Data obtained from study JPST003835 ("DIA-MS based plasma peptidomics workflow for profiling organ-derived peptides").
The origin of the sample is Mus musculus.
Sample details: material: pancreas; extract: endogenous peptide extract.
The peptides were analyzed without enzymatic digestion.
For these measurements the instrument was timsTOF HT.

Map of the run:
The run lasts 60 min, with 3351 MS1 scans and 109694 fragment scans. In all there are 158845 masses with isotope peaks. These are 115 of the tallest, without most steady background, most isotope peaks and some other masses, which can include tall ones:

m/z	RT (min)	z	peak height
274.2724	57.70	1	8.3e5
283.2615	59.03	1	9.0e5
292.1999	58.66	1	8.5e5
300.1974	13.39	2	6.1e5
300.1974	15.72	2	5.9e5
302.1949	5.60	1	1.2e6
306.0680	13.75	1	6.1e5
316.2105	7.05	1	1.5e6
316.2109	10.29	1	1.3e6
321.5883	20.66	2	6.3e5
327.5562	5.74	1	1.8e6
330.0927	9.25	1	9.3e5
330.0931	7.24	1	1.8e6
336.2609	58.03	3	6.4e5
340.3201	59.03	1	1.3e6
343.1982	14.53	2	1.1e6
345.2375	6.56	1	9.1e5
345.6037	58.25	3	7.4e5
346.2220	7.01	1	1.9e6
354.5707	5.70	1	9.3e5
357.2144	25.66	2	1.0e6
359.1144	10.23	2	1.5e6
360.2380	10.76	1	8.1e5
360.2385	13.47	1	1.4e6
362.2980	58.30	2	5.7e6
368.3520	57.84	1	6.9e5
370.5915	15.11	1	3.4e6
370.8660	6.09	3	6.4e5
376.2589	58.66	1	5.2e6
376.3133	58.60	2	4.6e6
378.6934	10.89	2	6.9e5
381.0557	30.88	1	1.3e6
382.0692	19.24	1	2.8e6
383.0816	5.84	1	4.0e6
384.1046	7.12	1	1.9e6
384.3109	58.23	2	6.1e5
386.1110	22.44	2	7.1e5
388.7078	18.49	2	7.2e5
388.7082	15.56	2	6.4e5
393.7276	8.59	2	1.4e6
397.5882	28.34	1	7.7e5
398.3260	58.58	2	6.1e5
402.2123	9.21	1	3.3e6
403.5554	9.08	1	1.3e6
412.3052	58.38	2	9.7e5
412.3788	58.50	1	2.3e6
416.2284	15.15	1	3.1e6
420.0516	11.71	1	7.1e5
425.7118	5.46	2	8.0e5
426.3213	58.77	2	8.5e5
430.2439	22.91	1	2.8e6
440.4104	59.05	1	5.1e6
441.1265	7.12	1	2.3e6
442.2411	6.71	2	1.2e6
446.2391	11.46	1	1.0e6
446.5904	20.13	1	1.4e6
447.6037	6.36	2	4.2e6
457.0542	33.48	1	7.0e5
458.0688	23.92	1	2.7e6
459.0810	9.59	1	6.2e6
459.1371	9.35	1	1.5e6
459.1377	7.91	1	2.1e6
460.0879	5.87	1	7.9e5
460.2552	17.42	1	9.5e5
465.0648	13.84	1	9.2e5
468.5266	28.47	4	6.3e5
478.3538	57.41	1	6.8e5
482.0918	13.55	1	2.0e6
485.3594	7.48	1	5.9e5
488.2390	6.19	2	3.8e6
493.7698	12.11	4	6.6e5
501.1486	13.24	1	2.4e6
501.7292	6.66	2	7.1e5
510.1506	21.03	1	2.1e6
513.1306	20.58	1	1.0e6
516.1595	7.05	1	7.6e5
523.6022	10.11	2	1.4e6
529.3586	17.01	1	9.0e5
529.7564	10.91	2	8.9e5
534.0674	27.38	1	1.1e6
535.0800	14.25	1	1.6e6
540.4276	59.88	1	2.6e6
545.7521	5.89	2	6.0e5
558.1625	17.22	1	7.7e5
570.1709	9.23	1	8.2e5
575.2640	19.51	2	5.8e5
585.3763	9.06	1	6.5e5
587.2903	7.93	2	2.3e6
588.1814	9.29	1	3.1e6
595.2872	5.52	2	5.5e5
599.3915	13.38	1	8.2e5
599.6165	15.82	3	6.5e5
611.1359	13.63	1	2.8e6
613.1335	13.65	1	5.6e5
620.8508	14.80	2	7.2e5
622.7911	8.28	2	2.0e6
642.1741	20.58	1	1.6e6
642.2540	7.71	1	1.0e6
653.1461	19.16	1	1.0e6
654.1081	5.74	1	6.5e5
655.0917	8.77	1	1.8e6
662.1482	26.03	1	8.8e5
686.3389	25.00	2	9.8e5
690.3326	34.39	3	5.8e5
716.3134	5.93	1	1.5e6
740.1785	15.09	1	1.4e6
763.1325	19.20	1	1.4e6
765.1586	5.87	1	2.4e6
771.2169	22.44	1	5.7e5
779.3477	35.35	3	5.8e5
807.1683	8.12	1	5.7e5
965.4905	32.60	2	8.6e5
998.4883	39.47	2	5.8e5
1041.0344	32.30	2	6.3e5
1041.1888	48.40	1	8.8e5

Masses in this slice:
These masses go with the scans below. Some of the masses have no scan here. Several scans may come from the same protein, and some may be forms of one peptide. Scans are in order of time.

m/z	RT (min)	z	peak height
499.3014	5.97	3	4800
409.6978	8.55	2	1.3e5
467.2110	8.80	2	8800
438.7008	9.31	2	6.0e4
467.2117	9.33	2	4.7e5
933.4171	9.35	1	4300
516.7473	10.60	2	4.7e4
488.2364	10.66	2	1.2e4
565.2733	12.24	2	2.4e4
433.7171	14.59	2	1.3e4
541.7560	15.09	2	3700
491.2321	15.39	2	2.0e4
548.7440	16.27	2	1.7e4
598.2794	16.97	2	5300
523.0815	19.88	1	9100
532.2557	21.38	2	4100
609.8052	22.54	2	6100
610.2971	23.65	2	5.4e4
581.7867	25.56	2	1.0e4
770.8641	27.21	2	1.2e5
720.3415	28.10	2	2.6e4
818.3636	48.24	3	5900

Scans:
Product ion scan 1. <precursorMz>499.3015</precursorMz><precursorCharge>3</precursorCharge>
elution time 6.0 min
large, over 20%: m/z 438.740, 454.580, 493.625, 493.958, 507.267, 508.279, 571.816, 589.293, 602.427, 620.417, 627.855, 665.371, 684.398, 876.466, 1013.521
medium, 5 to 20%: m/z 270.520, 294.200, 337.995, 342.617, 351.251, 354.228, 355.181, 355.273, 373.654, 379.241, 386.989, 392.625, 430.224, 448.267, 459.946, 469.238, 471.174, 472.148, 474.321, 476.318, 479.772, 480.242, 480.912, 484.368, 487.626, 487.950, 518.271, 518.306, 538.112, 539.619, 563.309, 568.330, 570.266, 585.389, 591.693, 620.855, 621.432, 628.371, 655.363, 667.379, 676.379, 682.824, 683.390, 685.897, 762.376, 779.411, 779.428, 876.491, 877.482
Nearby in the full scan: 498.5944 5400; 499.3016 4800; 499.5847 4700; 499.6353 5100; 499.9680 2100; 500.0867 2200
Fragment ions: [(518.306, "y4"), (665.371, "y5 +F"), (779.411, "y6 +N"), (876.466, "y7 +P"), (438.740, "y7 2+"), (1013.521, "y8 +H"), (507.267, "y8 2+"), (627.855, "y10 2+ +IK"), (684.398, "y11 2+ +I"), (355.273, "b3 +KII"), (620.417, "b5 +KH"), (762.376, "y6-NH3"), (430.224, "y7-NH3 2+"), (493.625, "precursor-NH3 3+"), (379.241, "internal IKH"), (493.958, "precursor-NH3 3+ 13C")]
Putative IDs:
  KIIKHPNFNRKT (confident)

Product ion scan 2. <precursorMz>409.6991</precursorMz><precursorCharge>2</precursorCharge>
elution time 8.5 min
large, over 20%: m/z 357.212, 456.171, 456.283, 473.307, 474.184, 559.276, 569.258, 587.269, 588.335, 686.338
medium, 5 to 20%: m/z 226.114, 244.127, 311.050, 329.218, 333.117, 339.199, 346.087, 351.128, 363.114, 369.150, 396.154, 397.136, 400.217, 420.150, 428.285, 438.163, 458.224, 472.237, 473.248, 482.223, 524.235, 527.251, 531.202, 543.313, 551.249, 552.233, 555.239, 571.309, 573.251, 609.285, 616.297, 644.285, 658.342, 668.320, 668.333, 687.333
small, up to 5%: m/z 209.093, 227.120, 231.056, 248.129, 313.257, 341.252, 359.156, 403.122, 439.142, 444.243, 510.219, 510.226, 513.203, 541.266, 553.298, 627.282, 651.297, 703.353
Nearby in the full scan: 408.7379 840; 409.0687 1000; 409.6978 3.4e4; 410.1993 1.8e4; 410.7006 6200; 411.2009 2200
Fragment ions: [(473.307, "y5"), (588.335, "y6 +D"), (703.353, "y7 +D"), (346.087, "b3 +DDD"), (474.184, "b4 +K"), (587.269, "b5 +I"), (686.338, "b6 +V"), (456.283, "y5-NH3"), (571.309, "y6-NH3"), (456.171, "b4-H2O"), (569.258, "b5-H2O"), (668.320, "b6-H2O"), (658.342, "a6"), (244.127, "internal DK"), (341.252, "internal KIV"), (357.212, "internal DKI"), (359.156, "internal DDK"), (472.237, "internal DDKI")]
Putative IDs:
  DDDKIVGG (confident)

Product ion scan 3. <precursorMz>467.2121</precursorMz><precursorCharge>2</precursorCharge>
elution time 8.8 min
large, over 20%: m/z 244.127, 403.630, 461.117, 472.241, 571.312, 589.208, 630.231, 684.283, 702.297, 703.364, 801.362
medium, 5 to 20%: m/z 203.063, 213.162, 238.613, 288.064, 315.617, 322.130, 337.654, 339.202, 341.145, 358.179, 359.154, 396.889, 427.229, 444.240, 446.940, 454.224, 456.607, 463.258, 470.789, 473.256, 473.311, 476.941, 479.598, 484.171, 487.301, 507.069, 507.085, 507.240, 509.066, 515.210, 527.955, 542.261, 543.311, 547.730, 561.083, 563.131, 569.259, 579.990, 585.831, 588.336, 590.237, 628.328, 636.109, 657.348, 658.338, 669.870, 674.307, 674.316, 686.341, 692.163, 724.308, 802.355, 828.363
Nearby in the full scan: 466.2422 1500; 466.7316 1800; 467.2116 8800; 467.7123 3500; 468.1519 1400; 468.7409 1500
Against scan 2, this peptide measures about 115.03 Da heavier. The peaks in common include scan 2's y5, y6 and y7. Shifted by that mass: that scan's b3 to 461.117 (b4 here), b4 to 589.208 (b5 here), b5 to 702.297 (b6 here), b6 to 801.362 (b7 here).
Fragment ions: [(473.311, "y5"), (588.336, "y6 +D"), (703.364, "y7 +D"), (461.117, "b4"), (589.208, "b5 +K"), (702.297, "b6 +I"), (801.362, "b7 +V"), (571.312, "y6-NH3"), (686.341, "y7-NH3"), (684.283, "b6-H2O"), (472.241, "internal DDKI")]
Putative IDs:
  DDDDKIVGG (confident)

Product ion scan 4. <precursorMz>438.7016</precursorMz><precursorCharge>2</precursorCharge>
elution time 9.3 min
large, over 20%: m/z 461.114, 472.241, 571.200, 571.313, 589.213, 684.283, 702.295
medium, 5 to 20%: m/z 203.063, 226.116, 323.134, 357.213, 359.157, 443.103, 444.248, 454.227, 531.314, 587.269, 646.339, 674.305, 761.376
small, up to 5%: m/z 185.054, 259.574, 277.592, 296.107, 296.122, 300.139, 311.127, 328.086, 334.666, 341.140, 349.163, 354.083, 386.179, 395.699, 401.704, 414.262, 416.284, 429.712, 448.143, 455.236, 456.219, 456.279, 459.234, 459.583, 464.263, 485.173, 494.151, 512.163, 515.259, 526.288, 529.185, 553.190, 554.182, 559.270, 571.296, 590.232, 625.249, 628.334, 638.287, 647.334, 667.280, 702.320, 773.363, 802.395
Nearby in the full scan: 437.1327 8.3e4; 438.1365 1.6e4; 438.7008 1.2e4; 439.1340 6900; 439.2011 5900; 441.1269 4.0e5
Compared with scan 3, this peptide measures about 57.02 Da lighter. Recurring here: that scan's b4, b5 and b6. Shifted by that mass: that scan's y5 to 416.284 (y4 here), y6 to 531.314 (y5 here), y7 to 646.339 (y6 here).
Fragment ions: [(416.284, "y4"), (531.314, "y5 +D"), (646.339, "y6 +D"), (461.114, "b4"), (589.213, "b5 +K"), (702.295, "b6 +I"), (628.334, "y6-H2O"), (443.103, "b4-H2O"), (571.200, "b5-H2O"), (684.283, "b6-H2O"), (203.063, "a2"), (357.213, "internal DKI"), (359.157, "internal DDK"), (456.279, "internal DKIV"), (472.241, "internal DDKI")]
Putative IDs:
  DDDDKIVG (confident)

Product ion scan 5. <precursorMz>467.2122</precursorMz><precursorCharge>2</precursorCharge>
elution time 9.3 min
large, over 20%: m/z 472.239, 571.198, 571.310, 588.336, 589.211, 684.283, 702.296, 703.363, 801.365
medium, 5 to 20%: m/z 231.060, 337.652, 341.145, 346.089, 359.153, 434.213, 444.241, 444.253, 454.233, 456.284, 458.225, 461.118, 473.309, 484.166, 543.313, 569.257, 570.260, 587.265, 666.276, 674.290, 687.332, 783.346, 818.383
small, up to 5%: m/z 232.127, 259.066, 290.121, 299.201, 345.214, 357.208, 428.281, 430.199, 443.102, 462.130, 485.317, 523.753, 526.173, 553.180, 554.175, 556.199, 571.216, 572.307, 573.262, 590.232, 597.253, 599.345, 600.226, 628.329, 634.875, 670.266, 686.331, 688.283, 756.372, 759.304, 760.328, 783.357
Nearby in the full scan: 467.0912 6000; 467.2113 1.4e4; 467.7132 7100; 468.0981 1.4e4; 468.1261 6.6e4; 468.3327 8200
Same precursor as scan 3 and at about the same time. Recurring here: that scan's b4, b5, b6, b7, y5, y6 and y7.
Fragment ions: [(232.127, "y3 +VGG"), (345.214, "y4 +I"), (473.309, "y5 +K"), (588.336, "y6 +D"), (703.363, "y7 +D"), (818.383, "y8 +D"), (231.060, "b2 +DD"), (346.089, "b3 +D"), (461.118, "b4 +D"), (589.211, "b5 +K"), (702.296, "b6 +I"), (801.365, "b7 +V"), (456.284, "y5-NH3"), (571.310, "y6-NH3"), (686.331, "y7-NH3"), (443.102, "b4-H2O"), (571.198, "b5-H2O"), (684.283, "b6-H2O"), (783.357, "b7-H2O"), (472.239, "internal DDKI")]
Putative IDs:
  DDDDKIVGG (confident)

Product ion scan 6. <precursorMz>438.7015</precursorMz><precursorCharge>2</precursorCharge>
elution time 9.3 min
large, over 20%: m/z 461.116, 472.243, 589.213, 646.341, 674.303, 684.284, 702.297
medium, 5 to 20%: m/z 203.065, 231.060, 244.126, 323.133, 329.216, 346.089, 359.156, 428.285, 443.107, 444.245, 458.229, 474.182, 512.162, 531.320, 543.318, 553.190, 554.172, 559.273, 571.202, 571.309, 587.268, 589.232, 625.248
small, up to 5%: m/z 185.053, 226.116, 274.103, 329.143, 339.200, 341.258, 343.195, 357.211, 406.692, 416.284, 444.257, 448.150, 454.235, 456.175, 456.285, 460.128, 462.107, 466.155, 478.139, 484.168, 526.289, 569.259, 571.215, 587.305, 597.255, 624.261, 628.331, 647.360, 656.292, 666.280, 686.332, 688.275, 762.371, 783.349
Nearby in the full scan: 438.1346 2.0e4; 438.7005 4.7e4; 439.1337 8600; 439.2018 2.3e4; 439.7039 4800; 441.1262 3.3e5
The same precursor as scan 4 and at about the same time. Recurring here: scan 4's b4, b5, b6, y4, y5 and y6.
Fragment ions: [(416.284, "y4"), (531.320, "y5 +D"), (646.341, "y6 +D"), (231.060, "b2 +DD"), (346.089, "b3 +D"), (461.116, "b4 +D"), (589.213, "b5 +K"), (702.297, "b6 +I"), (628.331, "y6-H2O"), (443.107, "b4-H2O"), (571.202, "b5-H2O"), (684.284, "b6-H2O"), (783.349, "b7-H2O"), (203.065, "a2"), (674.303, "a6"), (357.211, "internal DKI"), (359.156, "internal DDK"), (456.285, "internal DKIV"), (472.243, "internal DDKI"), (474.182, "internal DDDK")]
Putative IDs:
  DDDDKIVG (confident)

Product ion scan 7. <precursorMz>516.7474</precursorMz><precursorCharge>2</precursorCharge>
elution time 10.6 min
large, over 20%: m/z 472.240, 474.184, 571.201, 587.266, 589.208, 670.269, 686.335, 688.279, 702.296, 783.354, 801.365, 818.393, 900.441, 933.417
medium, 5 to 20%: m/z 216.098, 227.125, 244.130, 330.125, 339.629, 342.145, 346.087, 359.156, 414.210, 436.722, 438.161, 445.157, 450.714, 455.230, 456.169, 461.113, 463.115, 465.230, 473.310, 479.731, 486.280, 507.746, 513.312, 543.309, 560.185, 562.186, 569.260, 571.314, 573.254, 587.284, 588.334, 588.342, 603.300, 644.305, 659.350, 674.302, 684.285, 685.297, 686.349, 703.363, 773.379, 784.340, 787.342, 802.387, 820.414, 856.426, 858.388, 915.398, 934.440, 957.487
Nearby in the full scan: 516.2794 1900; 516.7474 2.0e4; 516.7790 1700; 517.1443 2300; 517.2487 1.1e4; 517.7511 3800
Relative to scan 5, this peptide measures about 99.07 Da heavier. Recurring here: scan 5's y5, y6, y7 and y8. Moved by the same mass: scan 5's b2 to 330.125 (b3 here), b3 to 445.157 (b4 here), b4 to 560.185 (b5 here), b5 to 688.279 (b6 here), b6 to 801.365 (b7 here).
Fragment ions: [(473.310, "y5"), (588.334, "y6 +D"), (703.363, "y7 +D"), (818.393, "y8 +D"), (933.417, "y9 +D"), (330.125, "b3 +VDD"), (445.157, "b4 +D"), (560.185, "b5 +D"), (688.279, "b6 +K"), (801.365, "b7 +I"), (900.441, "b8 +V"), (450.714, "b8 2+"), (571.314, "y6-NH3"), (686.335, "y7-NH3"), (915.398, "y9-H2O"), (670.269, "b6-H2O"), (783.354, "b7-H2O"), (784.340, "b7-NH3"), (507.746, "precursor-H2O 2+"), (244.130, "internal DK"), (346.087, "internal DDD"), (359.156, "internal DDK"), (461.113, "internal DDDD"), (472.240, "internal DDKI"), (474.184, "internal DDDK")]
Putative IDs:
  VDDDDKIVGG (confident)

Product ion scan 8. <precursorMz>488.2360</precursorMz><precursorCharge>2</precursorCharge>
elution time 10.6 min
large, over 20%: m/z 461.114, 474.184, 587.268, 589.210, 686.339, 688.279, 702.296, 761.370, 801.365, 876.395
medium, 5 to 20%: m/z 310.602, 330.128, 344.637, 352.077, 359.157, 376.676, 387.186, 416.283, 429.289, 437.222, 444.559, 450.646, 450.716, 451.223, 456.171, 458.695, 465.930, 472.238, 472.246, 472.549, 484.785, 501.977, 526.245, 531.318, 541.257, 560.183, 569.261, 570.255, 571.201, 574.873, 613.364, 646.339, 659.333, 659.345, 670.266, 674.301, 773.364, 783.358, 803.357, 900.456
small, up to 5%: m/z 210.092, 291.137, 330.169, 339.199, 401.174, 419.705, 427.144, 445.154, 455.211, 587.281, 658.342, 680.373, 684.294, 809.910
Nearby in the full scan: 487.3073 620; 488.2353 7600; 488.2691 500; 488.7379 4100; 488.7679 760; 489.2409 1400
Against scan 7, this peptide measures about 57.02 Da lighter. Shared peaks include scan 7's b3, b4, b5, b6, b7 and b8 2+. Shifted by that mass: scan 7's y5 to 416.283 (y4 here), y6 to 531.318 (y5 here), y7 to 646.339 (y6 here), y8 to 761.370 (y7 here), y9 to 876.395 (y8 here).
Fragment ions: [(416.283, "y4"), (531.318, "y5 +D"), (646.339, "y6 +D"), (761.370, "y7 +D"), (876.395, "y8 +D"), (330.128, "b3 +VDD"), (445.154, "b4 +D"), (560.183, "b5 +D"), (688.279, "b6 +K"), (344.637, "b6 2+"), (801.365, "b7 +I"), (450.716, "b8 2+ +V"), (427.144, "b4-H2O"), (670.266, "b6-H2O"), (783.358, "b7-H2O"), (773.364, "a7"), (359.157, "internal DDK"), (461.114, "internal DDDD"), (472.238, "internal DDKI"), (474.184, "internal DDDK")]
Putative IDs:
  VDDDDKIVG (confident)

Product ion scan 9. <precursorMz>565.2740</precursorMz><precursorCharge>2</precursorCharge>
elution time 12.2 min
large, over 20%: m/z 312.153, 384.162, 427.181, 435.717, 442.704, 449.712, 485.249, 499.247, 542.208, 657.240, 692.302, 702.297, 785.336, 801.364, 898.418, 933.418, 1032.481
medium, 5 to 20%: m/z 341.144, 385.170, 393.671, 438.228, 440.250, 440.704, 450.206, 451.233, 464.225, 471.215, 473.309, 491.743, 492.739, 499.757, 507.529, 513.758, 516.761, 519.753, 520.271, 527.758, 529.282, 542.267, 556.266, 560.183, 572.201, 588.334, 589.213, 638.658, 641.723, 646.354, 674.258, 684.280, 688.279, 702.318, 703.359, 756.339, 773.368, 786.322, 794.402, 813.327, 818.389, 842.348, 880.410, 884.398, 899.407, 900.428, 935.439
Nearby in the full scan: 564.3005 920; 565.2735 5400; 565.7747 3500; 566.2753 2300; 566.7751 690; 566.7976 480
Relative to scan 7, this peptide measures about 97.05 Da heavier. Recurring here: that scan's y5, y6, y7, y8 and y9. Moved by the same mass: that scan's b3 to 427.181 (b4 here), b4 to 542.208 (b5 here), b5 to 657.240 (b6 here), b6 to 785.336 (b7 here), b7 to 898.418 (b8 here).
Fragment ions: [(473.309, "y5"), (588.334, "y6 +D"), (703.359, "y7 +D"), (818.389, "y8 +D"), (933.418, "y9 +D"), (1032.481, "y10 +V"), (312.153, "b3 +PVD"), (427.181, "b4 +D"), (542.208, "b5 +D"), (657.240, "b6 +D"), (785.336, "b7 +K"), (898.418, "b8 +I"), (449.712, "b8 2+"), (499.247, "b9 2+ +V"), (527.758, "b10 2+ +G"), (801.364, "y8-NH3"), (384.162, "b7-H2O 2+"), (880.410, "b8-H2O"), (440.704, "b8-H2O 2+"), (556.266, "precursor-H2O 2+")]
Putative IDs:
  PVDDDDKIVGG (confident)

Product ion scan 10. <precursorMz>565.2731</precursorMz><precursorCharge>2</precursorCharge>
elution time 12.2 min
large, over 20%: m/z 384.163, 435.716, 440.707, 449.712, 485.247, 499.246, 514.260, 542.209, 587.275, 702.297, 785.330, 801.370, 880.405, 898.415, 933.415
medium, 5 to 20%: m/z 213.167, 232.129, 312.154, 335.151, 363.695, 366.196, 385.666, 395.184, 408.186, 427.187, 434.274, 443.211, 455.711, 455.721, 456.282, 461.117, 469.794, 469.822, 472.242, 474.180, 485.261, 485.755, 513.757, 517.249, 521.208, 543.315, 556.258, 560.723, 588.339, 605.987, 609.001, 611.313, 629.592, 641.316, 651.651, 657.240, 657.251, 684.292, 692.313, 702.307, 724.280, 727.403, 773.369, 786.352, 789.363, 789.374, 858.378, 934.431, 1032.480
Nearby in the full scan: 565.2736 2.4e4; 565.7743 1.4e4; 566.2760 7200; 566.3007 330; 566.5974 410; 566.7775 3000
The same precursor as scan 9 and at about the same time. Shared peaks include scan 9's b6, b7, b8, b8 2+, b9 2+, y6, y9 and y10.
Fragment ions: [(232.129, "y3 +VGG"), (588.339, "y6 +DKI"), (933.415, "y9 +DDD"), (1032.480, "y10 +V"), (312.154, "b3 +PVD"), (427.187, "b4 +D"), (542.209, "b5 +D"), (657.240, "b6 +D"), (785.330, "b7 +K"), (898.415, "b8 +I"), (449.712, "b8 2+"), (499.246, "b9 2+ +V"), (456.282, "y5-NH3"), (801.370, "y8-NH3"), (384.163, "b7-H2O 2+"), (880.405, "b8-H2O"), (440.707, "b8-H2O 2+"), (461.117, "internal DDDD"), (472.242, "internal DDKI"), (474.180, "internal DDDK")]
Putative IDs:
  PVDDDDKIVGG (confident)

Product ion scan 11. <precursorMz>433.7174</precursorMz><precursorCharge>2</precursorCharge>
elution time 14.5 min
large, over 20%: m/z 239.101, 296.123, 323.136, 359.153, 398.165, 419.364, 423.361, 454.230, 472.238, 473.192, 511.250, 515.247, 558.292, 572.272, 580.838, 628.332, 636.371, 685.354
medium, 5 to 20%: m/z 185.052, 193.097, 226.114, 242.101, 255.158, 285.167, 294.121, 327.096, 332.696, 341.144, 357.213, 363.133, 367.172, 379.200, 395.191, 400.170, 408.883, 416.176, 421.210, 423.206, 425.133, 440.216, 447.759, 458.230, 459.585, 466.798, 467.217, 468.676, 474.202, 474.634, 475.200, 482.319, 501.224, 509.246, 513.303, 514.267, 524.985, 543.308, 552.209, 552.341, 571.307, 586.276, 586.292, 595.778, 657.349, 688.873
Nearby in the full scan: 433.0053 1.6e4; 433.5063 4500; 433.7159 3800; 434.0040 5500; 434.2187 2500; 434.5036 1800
Fragment ions: [(239.101, "y2 +GY"), (296.123, "y3 +G"), (395.191, "y4 +V"), (636.371, "y6 +KI"), (359.153, "b3 +DDK"), (472.238, "b4 +I"), (571.307, "b5 +V"), (628.332, "b6 +G"), (685.354, "b7 +G"), (341.144, "b3-H2O"), (454.230, "b4-H2O"), (543.308, "a5"), (357.213, "internal DKI")]
Putative IDs:
  DDKIVGGY (confident)

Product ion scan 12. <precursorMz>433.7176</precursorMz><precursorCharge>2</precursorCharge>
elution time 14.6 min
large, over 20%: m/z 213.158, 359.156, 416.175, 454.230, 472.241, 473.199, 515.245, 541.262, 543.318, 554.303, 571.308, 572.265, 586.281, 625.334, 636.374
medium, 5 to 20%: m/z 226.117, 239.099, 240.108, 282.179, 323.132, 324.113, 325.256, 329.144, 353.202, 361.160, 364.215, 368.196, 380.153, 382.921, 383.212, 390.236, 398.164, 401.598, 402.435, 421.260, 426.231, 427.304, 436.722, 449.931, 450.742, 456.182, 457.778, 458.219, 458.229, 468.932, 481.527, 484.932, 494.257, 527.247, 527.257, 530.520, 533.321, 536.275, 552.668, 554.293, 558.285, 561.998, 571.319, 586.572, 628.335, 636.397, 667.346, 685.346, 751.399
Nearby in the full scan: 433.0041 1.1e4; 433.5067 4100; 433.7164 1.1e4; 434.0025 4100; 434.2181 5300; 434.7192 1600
The same precursor as scan 11 and at about the same time. Recurring here: that scan's b3, b4, b5, b6, b7, y2 and y6.
Fragment ions: [(239.099, "y2 +GY"), (636.374, "y6"), (751.399, "y7 +D"), (359.156, "b3 +DDK"), (472.241, "b4 +I"), (571.308, "b5 +V"), (628.335, "b6 +G"), (685.346, "b7 +G"), (454.230, "b4-H2O"), (667.346, "b7-H2O")]
Putative IDs:
  DDKIVGGY (confident)

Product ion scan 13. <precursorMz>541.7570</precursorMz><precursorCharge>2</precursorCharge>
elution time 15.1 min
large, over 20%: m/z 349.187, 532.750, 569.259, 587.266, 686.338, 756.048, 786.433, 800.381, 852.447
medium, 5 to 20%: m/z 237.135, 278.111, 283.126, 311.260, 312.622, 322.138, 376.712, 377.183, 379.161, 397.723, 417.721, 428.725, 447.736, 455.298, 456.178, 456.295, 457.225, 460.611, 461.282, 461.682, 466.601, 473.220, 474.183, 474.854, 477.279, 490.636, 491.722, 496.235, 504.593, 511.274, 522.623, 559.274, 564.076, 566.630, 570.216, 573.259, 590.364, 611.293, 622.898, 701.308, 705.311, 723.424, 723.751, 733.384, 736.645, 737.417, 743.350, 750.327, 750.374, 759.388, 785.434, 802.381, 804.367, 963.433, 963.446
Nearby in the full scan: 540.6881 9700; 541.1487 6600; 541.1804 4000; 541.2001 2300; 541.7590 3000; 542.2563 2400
Against scan 2, this peptide measures about 264.12 Da heavier. Shared peaks include that scan's b4, b5 and b6. Shifted by that mass: scan 2's y5 to 737.417 (y7 here), y6 to 852.447 (y8 here).
Fragment ions: [(283.126, "y2 +YT"), (496.235, "y5 +VGG"), (737.417, "y7 +KI"), (852.447, "y8 +D"), (474.183, "b4"), (587.266, "b5 +I"), (686.338, "b6 +V"), (743.350, "b7 +G"), (800.381, "b8 +G"), (963.446, "b9 +Y"), (322.138, "y3-H2O"), (379.161, "y4-H2O"), (417.721, "y8-H2O 2+"), (456.178, "b4-H2O"), (569.259, "b5-H2O"), (473.220, "b9-H2O 2+"), (559.274, "a5"), (532.750, "precursor-H2O 2+"), (278.111, "internal GGY"), (377.183, "internal VGGY")]
Putative IDs:
  DDDKIVGGYT (confident)

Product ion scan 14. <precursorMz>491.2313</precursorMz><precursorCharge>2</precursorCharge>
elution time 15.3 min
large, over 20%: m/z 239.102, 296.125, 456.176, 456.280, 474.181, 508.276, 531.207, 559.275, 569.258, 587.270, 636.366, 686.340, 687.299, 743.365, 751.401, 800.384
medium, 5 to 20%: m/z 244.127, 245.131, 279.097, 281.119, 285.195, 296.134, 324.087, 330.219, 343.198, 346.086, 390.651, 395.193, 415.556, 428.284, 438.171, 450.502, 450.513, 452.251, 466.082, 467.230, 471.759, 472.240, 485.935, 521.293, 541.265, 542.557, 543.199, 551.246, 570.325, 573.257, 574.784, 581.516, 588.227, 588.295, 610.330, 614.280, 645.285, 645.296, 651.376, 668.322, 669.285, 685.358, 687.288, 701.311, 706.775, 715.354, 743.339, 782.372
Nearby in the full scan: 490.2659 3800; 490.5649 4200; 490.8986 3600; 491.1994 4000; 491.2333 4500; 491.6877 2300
Against scan 13, the neutral mass is about 101.05 Da lighter. The peaks in common include that scan's b4, b5, b6, b7 and b8. Shifted by that mass: that scan's y5 to 395.193 (y4 here), y7 to 636.366 (y6 here), y8 to 751.401 (y7 here).
Fragment ions: [(239.102, "y2 +GY"), (296.125, "y3 +G"), (395.193, "y4 +V"), (508.276, "y5 +I"), (636.366, "y6 +K"), (751.401, "y7 +D"), (346.086, "b3 +DDD"), (474.181, "b4 +K"), (587.270, "b5 +I"), (686.340, "b6 +V"), (743.365, "b7 +G"), (800.384, "b8 +G"), (456.176, "b4-H2O"), (569.258, "b5-H2O"), (668.322, "b6-H2O"), (782.372, "b8-H2O"), (559.275, "a5"), (456.280, "internal DKIV"), (472.240, "internal DDKI")]
Putative IDs:
  DDDKIVGGY (confident)

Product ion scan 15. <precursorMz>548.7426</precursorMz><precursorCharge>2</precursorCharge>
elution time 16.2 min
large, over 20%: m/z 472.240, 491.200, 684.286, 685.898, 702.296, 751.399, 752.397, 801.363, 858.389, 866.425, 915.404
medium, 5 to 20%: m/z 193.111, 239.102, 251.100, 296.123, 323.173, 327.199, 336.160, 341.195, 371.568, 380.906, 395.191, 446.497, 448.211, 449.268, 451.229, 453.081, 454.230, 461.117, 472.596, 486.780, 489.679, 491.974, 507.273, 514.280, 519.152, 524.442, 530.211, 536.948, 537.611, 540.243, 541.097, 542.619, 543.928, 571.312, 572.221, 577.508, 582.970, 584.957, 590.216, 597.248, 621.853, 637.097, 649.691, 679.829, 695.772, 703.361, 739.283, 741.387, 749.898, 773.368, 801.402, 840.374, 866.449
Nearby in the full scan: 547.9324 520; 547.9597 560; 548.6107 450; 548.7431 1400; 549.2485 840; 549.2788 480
Compared with scan 14, the neutral mass is about 115.02 Da heavier. Shared peaks include that scan's y2, y3, y4 and y7. Moved by the same mass: that scan's b3 to 461.117 (b4 here), b5 to 702.296 (b6 here), b6 to 801.363 (b7 here), b7 to 858.389 (b8 here), b8 to 915.404 (b9 here).
Fragment ions: [(239.102, "y2 +GY"), (296.123, "y3 +G"), (395.191, "y4 +V"), (751.399, "y7 +DKI"), (866.425, "y8 +D"), (461.117, "b4"), (702.296, "b6 +KI"), (801.363, "b7 +V"), (858.389, "b8 +G"), (915.404, "b9 +G"), (684.286, "b6-H2O"), (840.374, "b8-H2O"), (773.368, "a7"), (472.240, "internal DDKI")]
Putative IDs:
  DDDDKIVGGY (confident)

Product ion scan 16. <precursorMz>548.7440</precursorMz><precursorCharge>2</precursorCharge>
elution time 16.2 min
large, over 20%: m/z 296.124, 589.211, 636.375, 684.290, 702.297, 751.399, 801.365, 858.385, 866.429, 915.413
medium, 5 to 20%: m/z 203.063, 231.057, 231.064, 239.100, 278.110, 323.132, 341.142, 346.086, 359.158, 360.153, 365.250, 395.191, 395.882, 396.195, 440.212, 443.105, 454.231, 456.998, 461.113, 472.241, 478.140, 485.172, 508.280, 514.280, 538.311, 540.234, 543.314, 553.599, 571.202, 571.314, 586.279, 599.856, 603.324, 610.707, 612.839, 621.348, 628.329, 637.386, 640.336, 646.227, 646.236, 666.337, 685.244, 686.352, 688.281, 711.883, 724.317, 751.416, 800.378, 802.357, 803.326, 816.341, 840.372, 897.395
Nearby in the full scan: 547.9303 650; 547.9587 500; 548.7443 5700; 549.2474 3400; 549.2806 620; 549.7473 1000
The same precursor as scan 15 and at about the same time. The peaks in common include scan 15's b7, b8, b9, y2, y3, y4, y7 and y8.
Fragment ions: [(239.100, "y2 +GY"), (296.124, "y3 +G"), (395.191, "y4 +V"), (508.280, "y5 +I"), (636.375, "y6 +K"), (751.399, "y7 +D"), (866.429, "y8 +D"), (231.064, "b2 +DD"), (346.086, "b3 +D"), (461.113, "b4 +D"), (589.211, "b5 +K"), (702.297, "b6 +I"), (801.365, "b7 +V"), (858.385, "b8 +G"), (915.413, "b9 +G"), (443.105, "b4-H2O"), (571.202, "b5-H2O"), (684.290, "b6-H2O"), (840.372, "b8-H2O"), (897.395, "b9-H2O"), (203.063, "a2"), (540.234, "precursor-NH3 2+"), (359.158, "internal DDK"), (472.241, "internal DDKI")]
Putative IDs:
  DDDDKIVGGY (confident)

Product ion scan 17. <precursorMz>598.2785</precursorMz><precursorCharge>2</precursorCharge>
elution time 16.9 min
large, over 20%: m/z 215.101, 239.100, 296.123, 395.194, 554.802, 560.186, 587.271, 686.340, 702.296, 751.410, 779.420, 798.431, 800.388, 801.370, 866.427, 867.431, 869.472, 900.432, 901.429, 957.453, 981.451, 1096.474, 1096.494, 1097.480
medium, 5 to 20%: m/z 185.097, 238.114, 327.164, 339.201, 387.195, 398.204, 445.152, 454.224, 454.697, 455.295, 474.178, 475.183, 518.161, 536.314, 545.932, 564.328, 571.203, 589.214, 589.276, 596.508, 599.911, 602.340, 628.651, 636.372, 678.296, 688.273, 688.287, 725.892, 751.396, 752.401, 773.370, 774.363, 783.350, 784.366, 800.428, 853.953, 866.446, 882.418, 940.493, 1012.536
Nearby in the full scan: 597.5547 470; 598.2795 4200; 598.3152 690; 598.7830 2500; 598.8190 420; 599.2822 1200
Compared with scan 16, this peptide measures about 99.07 Da heavier. The peaks in common include that scan's y2, y3, y4, y6, y7 and y8. Moved by the same mass: that scan's b3 to 445.152 (b4 here), b4 to 560.186 (b5 here), b5 to 688.273 (b6 here), b6 to 801.370 (b7 here), b7 to 900.432 (b8 here).
Fragment ions: [(239.100, "y2 +GY"), (296.123, "y3 +G"), (395.194, "y4 +V"), (636.372, "y6 +KI"), (751.396, "y7 +D"), (866.427, "y8 +D"), (981.451, "y9 +D"), (1096.474, "y10 +D"), (215.101, "b2 +VD"), (445.152, "b4 +DD"), (560.186, "b5 +D"), (688.273, "b6 +K"), (801.370, "b7 +I"), (900.432, "b8 +V"), (957.453, "b9 +G"), (783.350, "b7-H2O"), (882.418, "b8-H2O"), (773.370, "a7"), (589.276, "precursor-H2O 2+"), (901.429, "b8 13C"), (1097.480, "y10 13C")]
Putative IDs:
  VDDDDKIVGGY (confident)

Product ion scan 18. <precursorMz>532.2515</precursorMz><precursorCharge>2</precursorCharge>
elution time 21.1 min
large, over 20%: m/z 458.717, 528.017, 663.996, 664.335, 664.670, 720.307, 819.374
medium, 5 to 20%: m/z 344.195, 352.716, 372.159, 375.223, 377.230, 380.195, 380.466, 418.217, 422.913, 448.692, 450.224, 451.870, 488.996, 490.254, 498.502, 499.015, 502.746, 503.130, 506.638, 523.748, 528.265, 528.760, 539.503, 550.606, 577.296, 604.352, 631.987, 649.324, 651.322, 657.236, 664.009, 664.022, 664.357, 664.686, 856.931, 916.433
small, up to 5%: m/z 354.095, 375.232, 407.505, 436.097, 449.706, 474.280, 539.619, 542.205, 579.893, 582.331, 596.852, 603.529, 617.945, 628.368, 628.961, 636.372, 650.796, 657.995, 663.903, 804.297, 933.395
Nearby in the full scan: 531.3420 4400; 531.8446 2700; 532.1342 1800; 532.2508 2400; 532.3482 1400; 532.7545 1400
Fragment ions: [(375.223, "y3 +DKI"), (490.254, "y4 +D"), (720.307, "y6 +DD"), (819.374, "y7 +V"), (916.433, "y8 +P"), (458.717, "y8 2+"), (344.195, "b3 +FPV"), (804.297, "b7"), (449.706, "y8-H2O 2+"), (523.748, "precursor-NH3 2+"), (657.236, "internal PVDDDD")]
Putative IDs:
  FPVDDDDKI (confident)

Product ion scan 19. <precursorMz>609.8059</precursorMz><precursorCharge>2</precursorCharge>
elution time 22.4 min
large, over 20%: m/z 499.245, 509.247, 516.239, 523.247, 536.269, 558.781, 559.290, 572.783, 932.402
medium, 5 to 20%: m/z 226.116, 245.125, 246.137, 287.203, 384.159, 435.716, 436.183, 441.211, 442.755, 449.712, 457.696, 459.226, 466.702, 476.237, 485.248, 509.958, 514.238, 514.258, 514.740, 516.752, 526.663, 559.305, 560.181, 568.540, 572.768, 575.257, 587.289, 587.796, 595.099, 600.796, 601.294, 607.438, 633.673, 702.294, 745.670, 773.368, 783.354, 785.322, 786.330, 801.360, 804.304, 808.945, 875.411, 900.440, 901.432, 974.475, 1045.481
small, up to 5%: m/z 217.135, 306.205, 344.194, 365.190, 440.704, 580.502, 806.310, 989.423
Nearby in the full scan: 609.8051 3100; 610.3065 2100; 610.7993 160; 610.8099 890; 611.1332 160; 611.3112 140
Compared with scan 18, the neutral mass is about 155.11 Da heavier. Recurring here: scan 18's b3 and b7. Moved by the same mass, divided by the ion's charge: scan 18's y6 to 875.411 (y8 here), y7 to 974.475 (y9 here), y8 2+ to 536.269 (y10 2+ here).
Fragment ions: [(287.203, "y3 +IVG-(amid)"), (875.411, "y8"), (974.475, "y9 +V"), (536.269, "y10 2+ +P"), (245.125, "b2 +FP"), (344.194, "b3 +V"), (459.226, "b4 +D"), (804.304, "b7 +DDD"), (932.402, "b8 +K"), (466.702, "b8 2+"), (1045.481, "b9 +I"), (523.247, "b9 2+"), (572.783, "b10 2+ +V"), (441.211, "b4-H2O"), (457.696, "b8-H2O 2+"), (514.238, "b9-H2O 2+"), (514.740, "b9-NH3 2+"), (217.135, "a2"), (600.796, "precursor-H2O 2+"), (601.294, "precursor-NH3 2+")]
Putative IDs:
  FPVDDDDKIVG-(amid) (confident)

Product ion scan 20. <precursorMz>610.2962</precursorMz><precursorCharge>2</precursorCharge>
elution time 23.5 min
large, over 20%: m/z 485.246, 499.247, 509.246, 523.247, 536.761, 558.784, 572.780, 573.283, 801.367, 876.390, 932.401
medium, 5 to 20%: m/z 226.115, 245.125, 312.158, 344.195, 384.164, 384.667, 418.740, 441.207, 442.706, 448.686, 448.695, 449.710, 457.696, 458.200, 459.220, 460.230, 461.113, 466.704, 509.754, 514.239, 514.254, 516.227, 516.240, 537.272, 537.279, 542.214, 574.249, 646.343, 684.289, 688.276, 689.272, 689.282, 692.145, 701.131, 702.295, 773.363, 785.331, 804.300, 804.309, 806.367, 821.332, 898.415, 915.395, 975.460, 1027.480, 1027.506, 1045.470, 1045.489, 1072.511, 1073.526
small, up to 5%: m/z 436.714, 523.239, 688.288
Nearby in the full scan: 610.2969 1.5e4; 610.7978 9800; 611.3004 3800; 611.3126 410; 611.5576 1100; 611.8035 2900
Relative to scan 19, this peptide measures about 0.98 Da heavier. Recurring here: that scan's b3, b4, b7, b8, b8 2+, b9, b9 2+ and b10 2+. Shifted by that mass, divided by the ion's charge: that scan's y8 to 876.390, y9 to 975.460, y10 2+ to 536.761.
Fragment ions: [(646.343, "y6"), (876.390, "y8 +DD"), (975.460, "y9 +V"), (1072.511, "y10 +P"), (536.761, "y10 2+"), (245.125, "b2 +FP"), (344.195, "b3 +V"), (459.220, "b4 +D"), (574.249, "b5 +D"), (689.282, "b6 +D"), (804.309, "b7 +D"), (932.401, "b8 +K"), (466.704, "b8 2+"), (1045.489, "b9 +I"), (523.247, "b9 2+"), (572.780, "b10 2+ +V"), (441.207, "b4-H2O"), (457.696, "b8-H2O 2+"), (1027.480, "b9-H2O"), (514.239, "b9-H2O 2+"), (461.113, "internal DDDD"), (573.283, "b10 2+ 13C")]
Putative IDs:
  FPVDDDDKIVG (confident)

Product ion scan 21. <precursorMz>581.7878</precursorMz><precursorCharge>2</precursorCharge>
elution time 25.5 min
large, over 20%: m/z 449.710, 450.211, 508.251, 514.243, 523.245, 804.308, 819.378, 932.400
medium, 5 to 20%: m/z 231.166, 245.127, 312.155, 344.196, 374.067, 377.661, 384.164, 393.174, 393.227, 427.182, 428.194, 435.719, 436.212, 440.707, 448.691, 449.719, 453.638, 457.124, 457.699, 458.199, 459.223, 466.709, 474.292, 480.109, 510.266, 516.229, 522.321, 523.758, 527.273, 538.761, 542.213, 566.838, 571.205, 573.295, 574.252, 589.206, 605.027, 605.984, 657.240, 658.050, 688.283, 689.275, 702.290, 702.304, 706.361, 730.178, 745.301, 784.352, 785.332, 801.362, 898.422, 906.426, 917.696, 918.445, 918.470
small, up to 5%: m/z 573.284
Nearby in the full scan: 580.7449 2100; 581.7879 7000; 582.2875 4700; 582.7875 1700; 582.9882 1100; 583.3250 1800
Relative to scan 20, the neutral mass is about 57.02 Da lighter. Recurring here: that scan's b3, b4, b5, b6, b7, b8, b8 2+ and b9 2+. Shifted by that mass, divided by the ion's charge: scan 20's y8 to 819.378 (y7 here), y9 to 918.445 (y8 here), y10 2+ to 508.251 (y9 2+ here).
Fragment ions: [(231.166, "y2 +IV"), (474.292, "y4 +DK"), (819.378, "y7 +DDD"), (918.445, "y8 +V"), (508.251, "y9 2+ +P"), (245.127, "b2 +FP"), (344.196, "b3 +V"), (459.223, "b4 +D"), (574.252, "b5 +D"), (689.275, "b6 +D"), (804.308, "b7 +D"), (932.400, "b8 +K"), (466.709, "b8 2+"), (523.245, "b9 2+ +I"), (801.362, "y7-H2O"), (457.699, "b8-H2O 2+"), (514.243, "b9-H2O 2+"), (312.155, "internal PVD"), (427.182, "internal PVDD"), (542.213, "internal PVDDD"), (657.240, "internal PVDDDD"), (458.199, "b8-H2O 2+ 13C")]
Putative IDs:
  FPVDDDDKIV (confident)

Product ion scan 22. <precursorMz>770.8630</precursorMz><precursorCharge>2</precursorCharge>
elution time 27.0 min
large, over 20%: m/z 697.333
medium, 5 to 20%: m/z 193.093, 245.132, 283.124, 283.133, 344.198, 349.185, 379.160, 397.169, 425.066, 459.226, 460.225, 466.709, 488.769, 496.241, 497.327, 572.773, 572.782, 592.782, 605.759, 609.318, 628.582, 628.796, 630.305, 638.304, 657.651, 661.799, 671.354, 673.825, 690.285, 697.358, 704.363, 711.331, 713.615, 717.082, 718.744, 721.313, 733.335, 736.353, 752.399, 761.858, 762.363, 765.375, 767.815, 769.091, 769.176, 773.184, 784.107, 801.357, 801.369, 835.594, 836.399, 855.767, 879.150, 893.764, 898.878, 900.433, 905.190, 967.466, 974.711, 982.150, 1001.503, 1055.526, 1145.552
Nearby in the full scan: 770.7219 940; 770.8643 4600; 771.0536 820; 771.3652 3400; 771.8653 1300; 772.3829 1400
Relative to scan 20, this peptide measures about 321.13 Da heavier. Shared peaks include scan 20's b2, b3, b4, b8 2+ and b10 2+. Shifted by that mass, divided by the ion's charge: that scan's y6 to 967.466 (y9 here), y10 2+ to 697.333 (y13 2+ here).
Fragment ions: [(283.133, "y2 +YT"), (397.169, "y4 +GG"), (496.241, "y5 +V"), (609.318, "y6 +I"), (967.466, "y9 +DDK"), (697.333, "y13 2+"), (245.132, "b2 +FP"), (344.198, "b3 +V"), (459.226, "b4 +D"), (466.709, "b8 2+"), (572.782, "b10 2+ +IV"), (711.331, "b13 2+ +GGY"), (379.160, "y4-H2O"), (592.782, "b11-NH3 2+"), (761.858, "precursor-H2O 2+"), (762.363, "precursor-NH3 2+")]
Putative IDs:
  FPVDDDDKIVGGYT (confident)

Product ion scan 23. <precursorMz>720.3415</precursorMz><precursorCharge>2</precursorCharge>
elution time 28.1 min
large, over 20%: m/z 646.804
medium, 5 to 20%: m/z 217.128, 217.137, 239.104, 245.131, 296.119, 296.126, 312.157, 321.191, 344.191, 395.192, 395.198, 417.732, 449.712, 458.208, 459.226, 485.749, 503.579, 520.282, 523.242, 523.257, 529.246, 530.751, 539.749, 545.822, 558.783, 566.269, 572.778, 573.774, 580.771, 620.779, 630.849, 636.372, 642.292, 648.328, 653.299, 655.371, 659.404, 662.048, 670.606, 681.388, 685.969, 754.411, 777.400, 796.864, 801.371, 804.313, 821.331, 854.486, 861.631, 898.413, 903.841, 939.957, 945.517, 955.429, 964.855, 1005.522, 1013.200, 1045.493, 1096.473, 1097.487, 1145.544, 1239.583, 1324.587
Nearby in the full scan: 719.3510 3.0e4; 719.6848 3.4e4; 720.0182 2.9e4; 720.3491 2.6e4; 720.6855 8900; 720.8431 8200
Against scan 22, the neutral mass is about 101.04 Da lighter. Recurring here: that scan's b2, b3, b4 and b10 2+. Moved by the same mass, divided by the ion's charge: scan 22's y4 to 296.126 (y3 here), y5 to 395.192 (y4 here), y13 2+ to 646.804 (y12 2+ here).
Fragment ions: [(239.104, "y2 +GY"), (296.126, "y3 +G"), (395.192, "y4 +V"), (636.372, "y6 +KI"), (1096.473, "y10"), (646.804, "y12 2+ +PV"), (245.131, "b2 +FP"), (344.191, "b3 +V"), (459.226, "b4 +D"), (804.313, "b7 +DDD"), (1045.493, "b9 +KI"), (523.242, "b9 2+"), (572.778, "b10 2+ +V"), (217.137, "a2"), (312.157, "internal PVD")]
Putative IDs:
  FPVDDDDKIVGGY (confident)

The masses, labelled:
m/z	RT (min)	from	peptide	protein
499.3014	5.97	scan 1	KIIKHPNFNRKT	a variant or close relative of Try4
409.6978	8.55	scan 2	DDDKIVGG	Try4 (or a close relative)
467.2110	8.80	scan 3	DDDDKIVGG	Try4 (or a close relative)
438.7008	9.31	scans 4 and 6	DDDDKIVG	Try4 (or a close relative)
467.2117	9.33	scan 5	DDDDKIVGG	Try4 (or a close relative)
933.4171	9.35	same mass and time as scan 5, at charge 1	DDDDKIVGG	Try4 (or a close relative)
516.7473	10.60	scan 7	VDDDDKIVGG	Try4 (or a close relative)
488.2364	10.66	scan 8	VDDDDKIVG	Try4 (or a close relative)
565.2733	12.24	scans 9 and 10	PVDDDDKIVGG	Try4 (or a close relative)
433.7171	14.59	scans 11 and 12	DDKIVGGY	Try4 (or a close relative)
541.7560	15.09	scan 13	DDDKIVGGYT	Try4 (or a close relative)
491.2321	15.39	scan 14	DDDKIVGGY	Try4 (or a close relative)
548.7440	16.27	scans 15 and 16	DDDDKIVGGY	Try4 (or a close relative)
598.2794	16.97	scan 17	VDDDDKIVGGY	Try4 (or a close relative)
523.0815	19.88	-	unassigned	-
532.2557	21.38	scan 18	FPVDDDDKI	Try4 (or a close relative)
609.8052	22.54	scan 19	FPVDDDDKIVG-(amid)	Try4 (or a close relative)
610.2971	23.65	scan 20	FPVDDDDKIVG	Try4 (or a close relative)
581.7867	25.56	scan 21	FPVDDDDKIV	Try4 (or a close relative)
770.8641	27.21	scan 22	FPVDDDDKIVGGYT	Try4 (or a close relative)
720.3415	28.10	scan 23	FPVDDDDKIVGGY	Try4 (or a close relative)
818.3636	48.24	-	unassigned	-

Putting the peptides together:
- Scans 1, 2, 3, 4, 5, 6, 7, 8, 9, 10, 11, 12, 13, 14, 15, 16, 17, 18, 19, 20, 21, 22 and 23: 17 peptides of Trypsin-4 (Try4, Q9R0T7) or of its close relatives.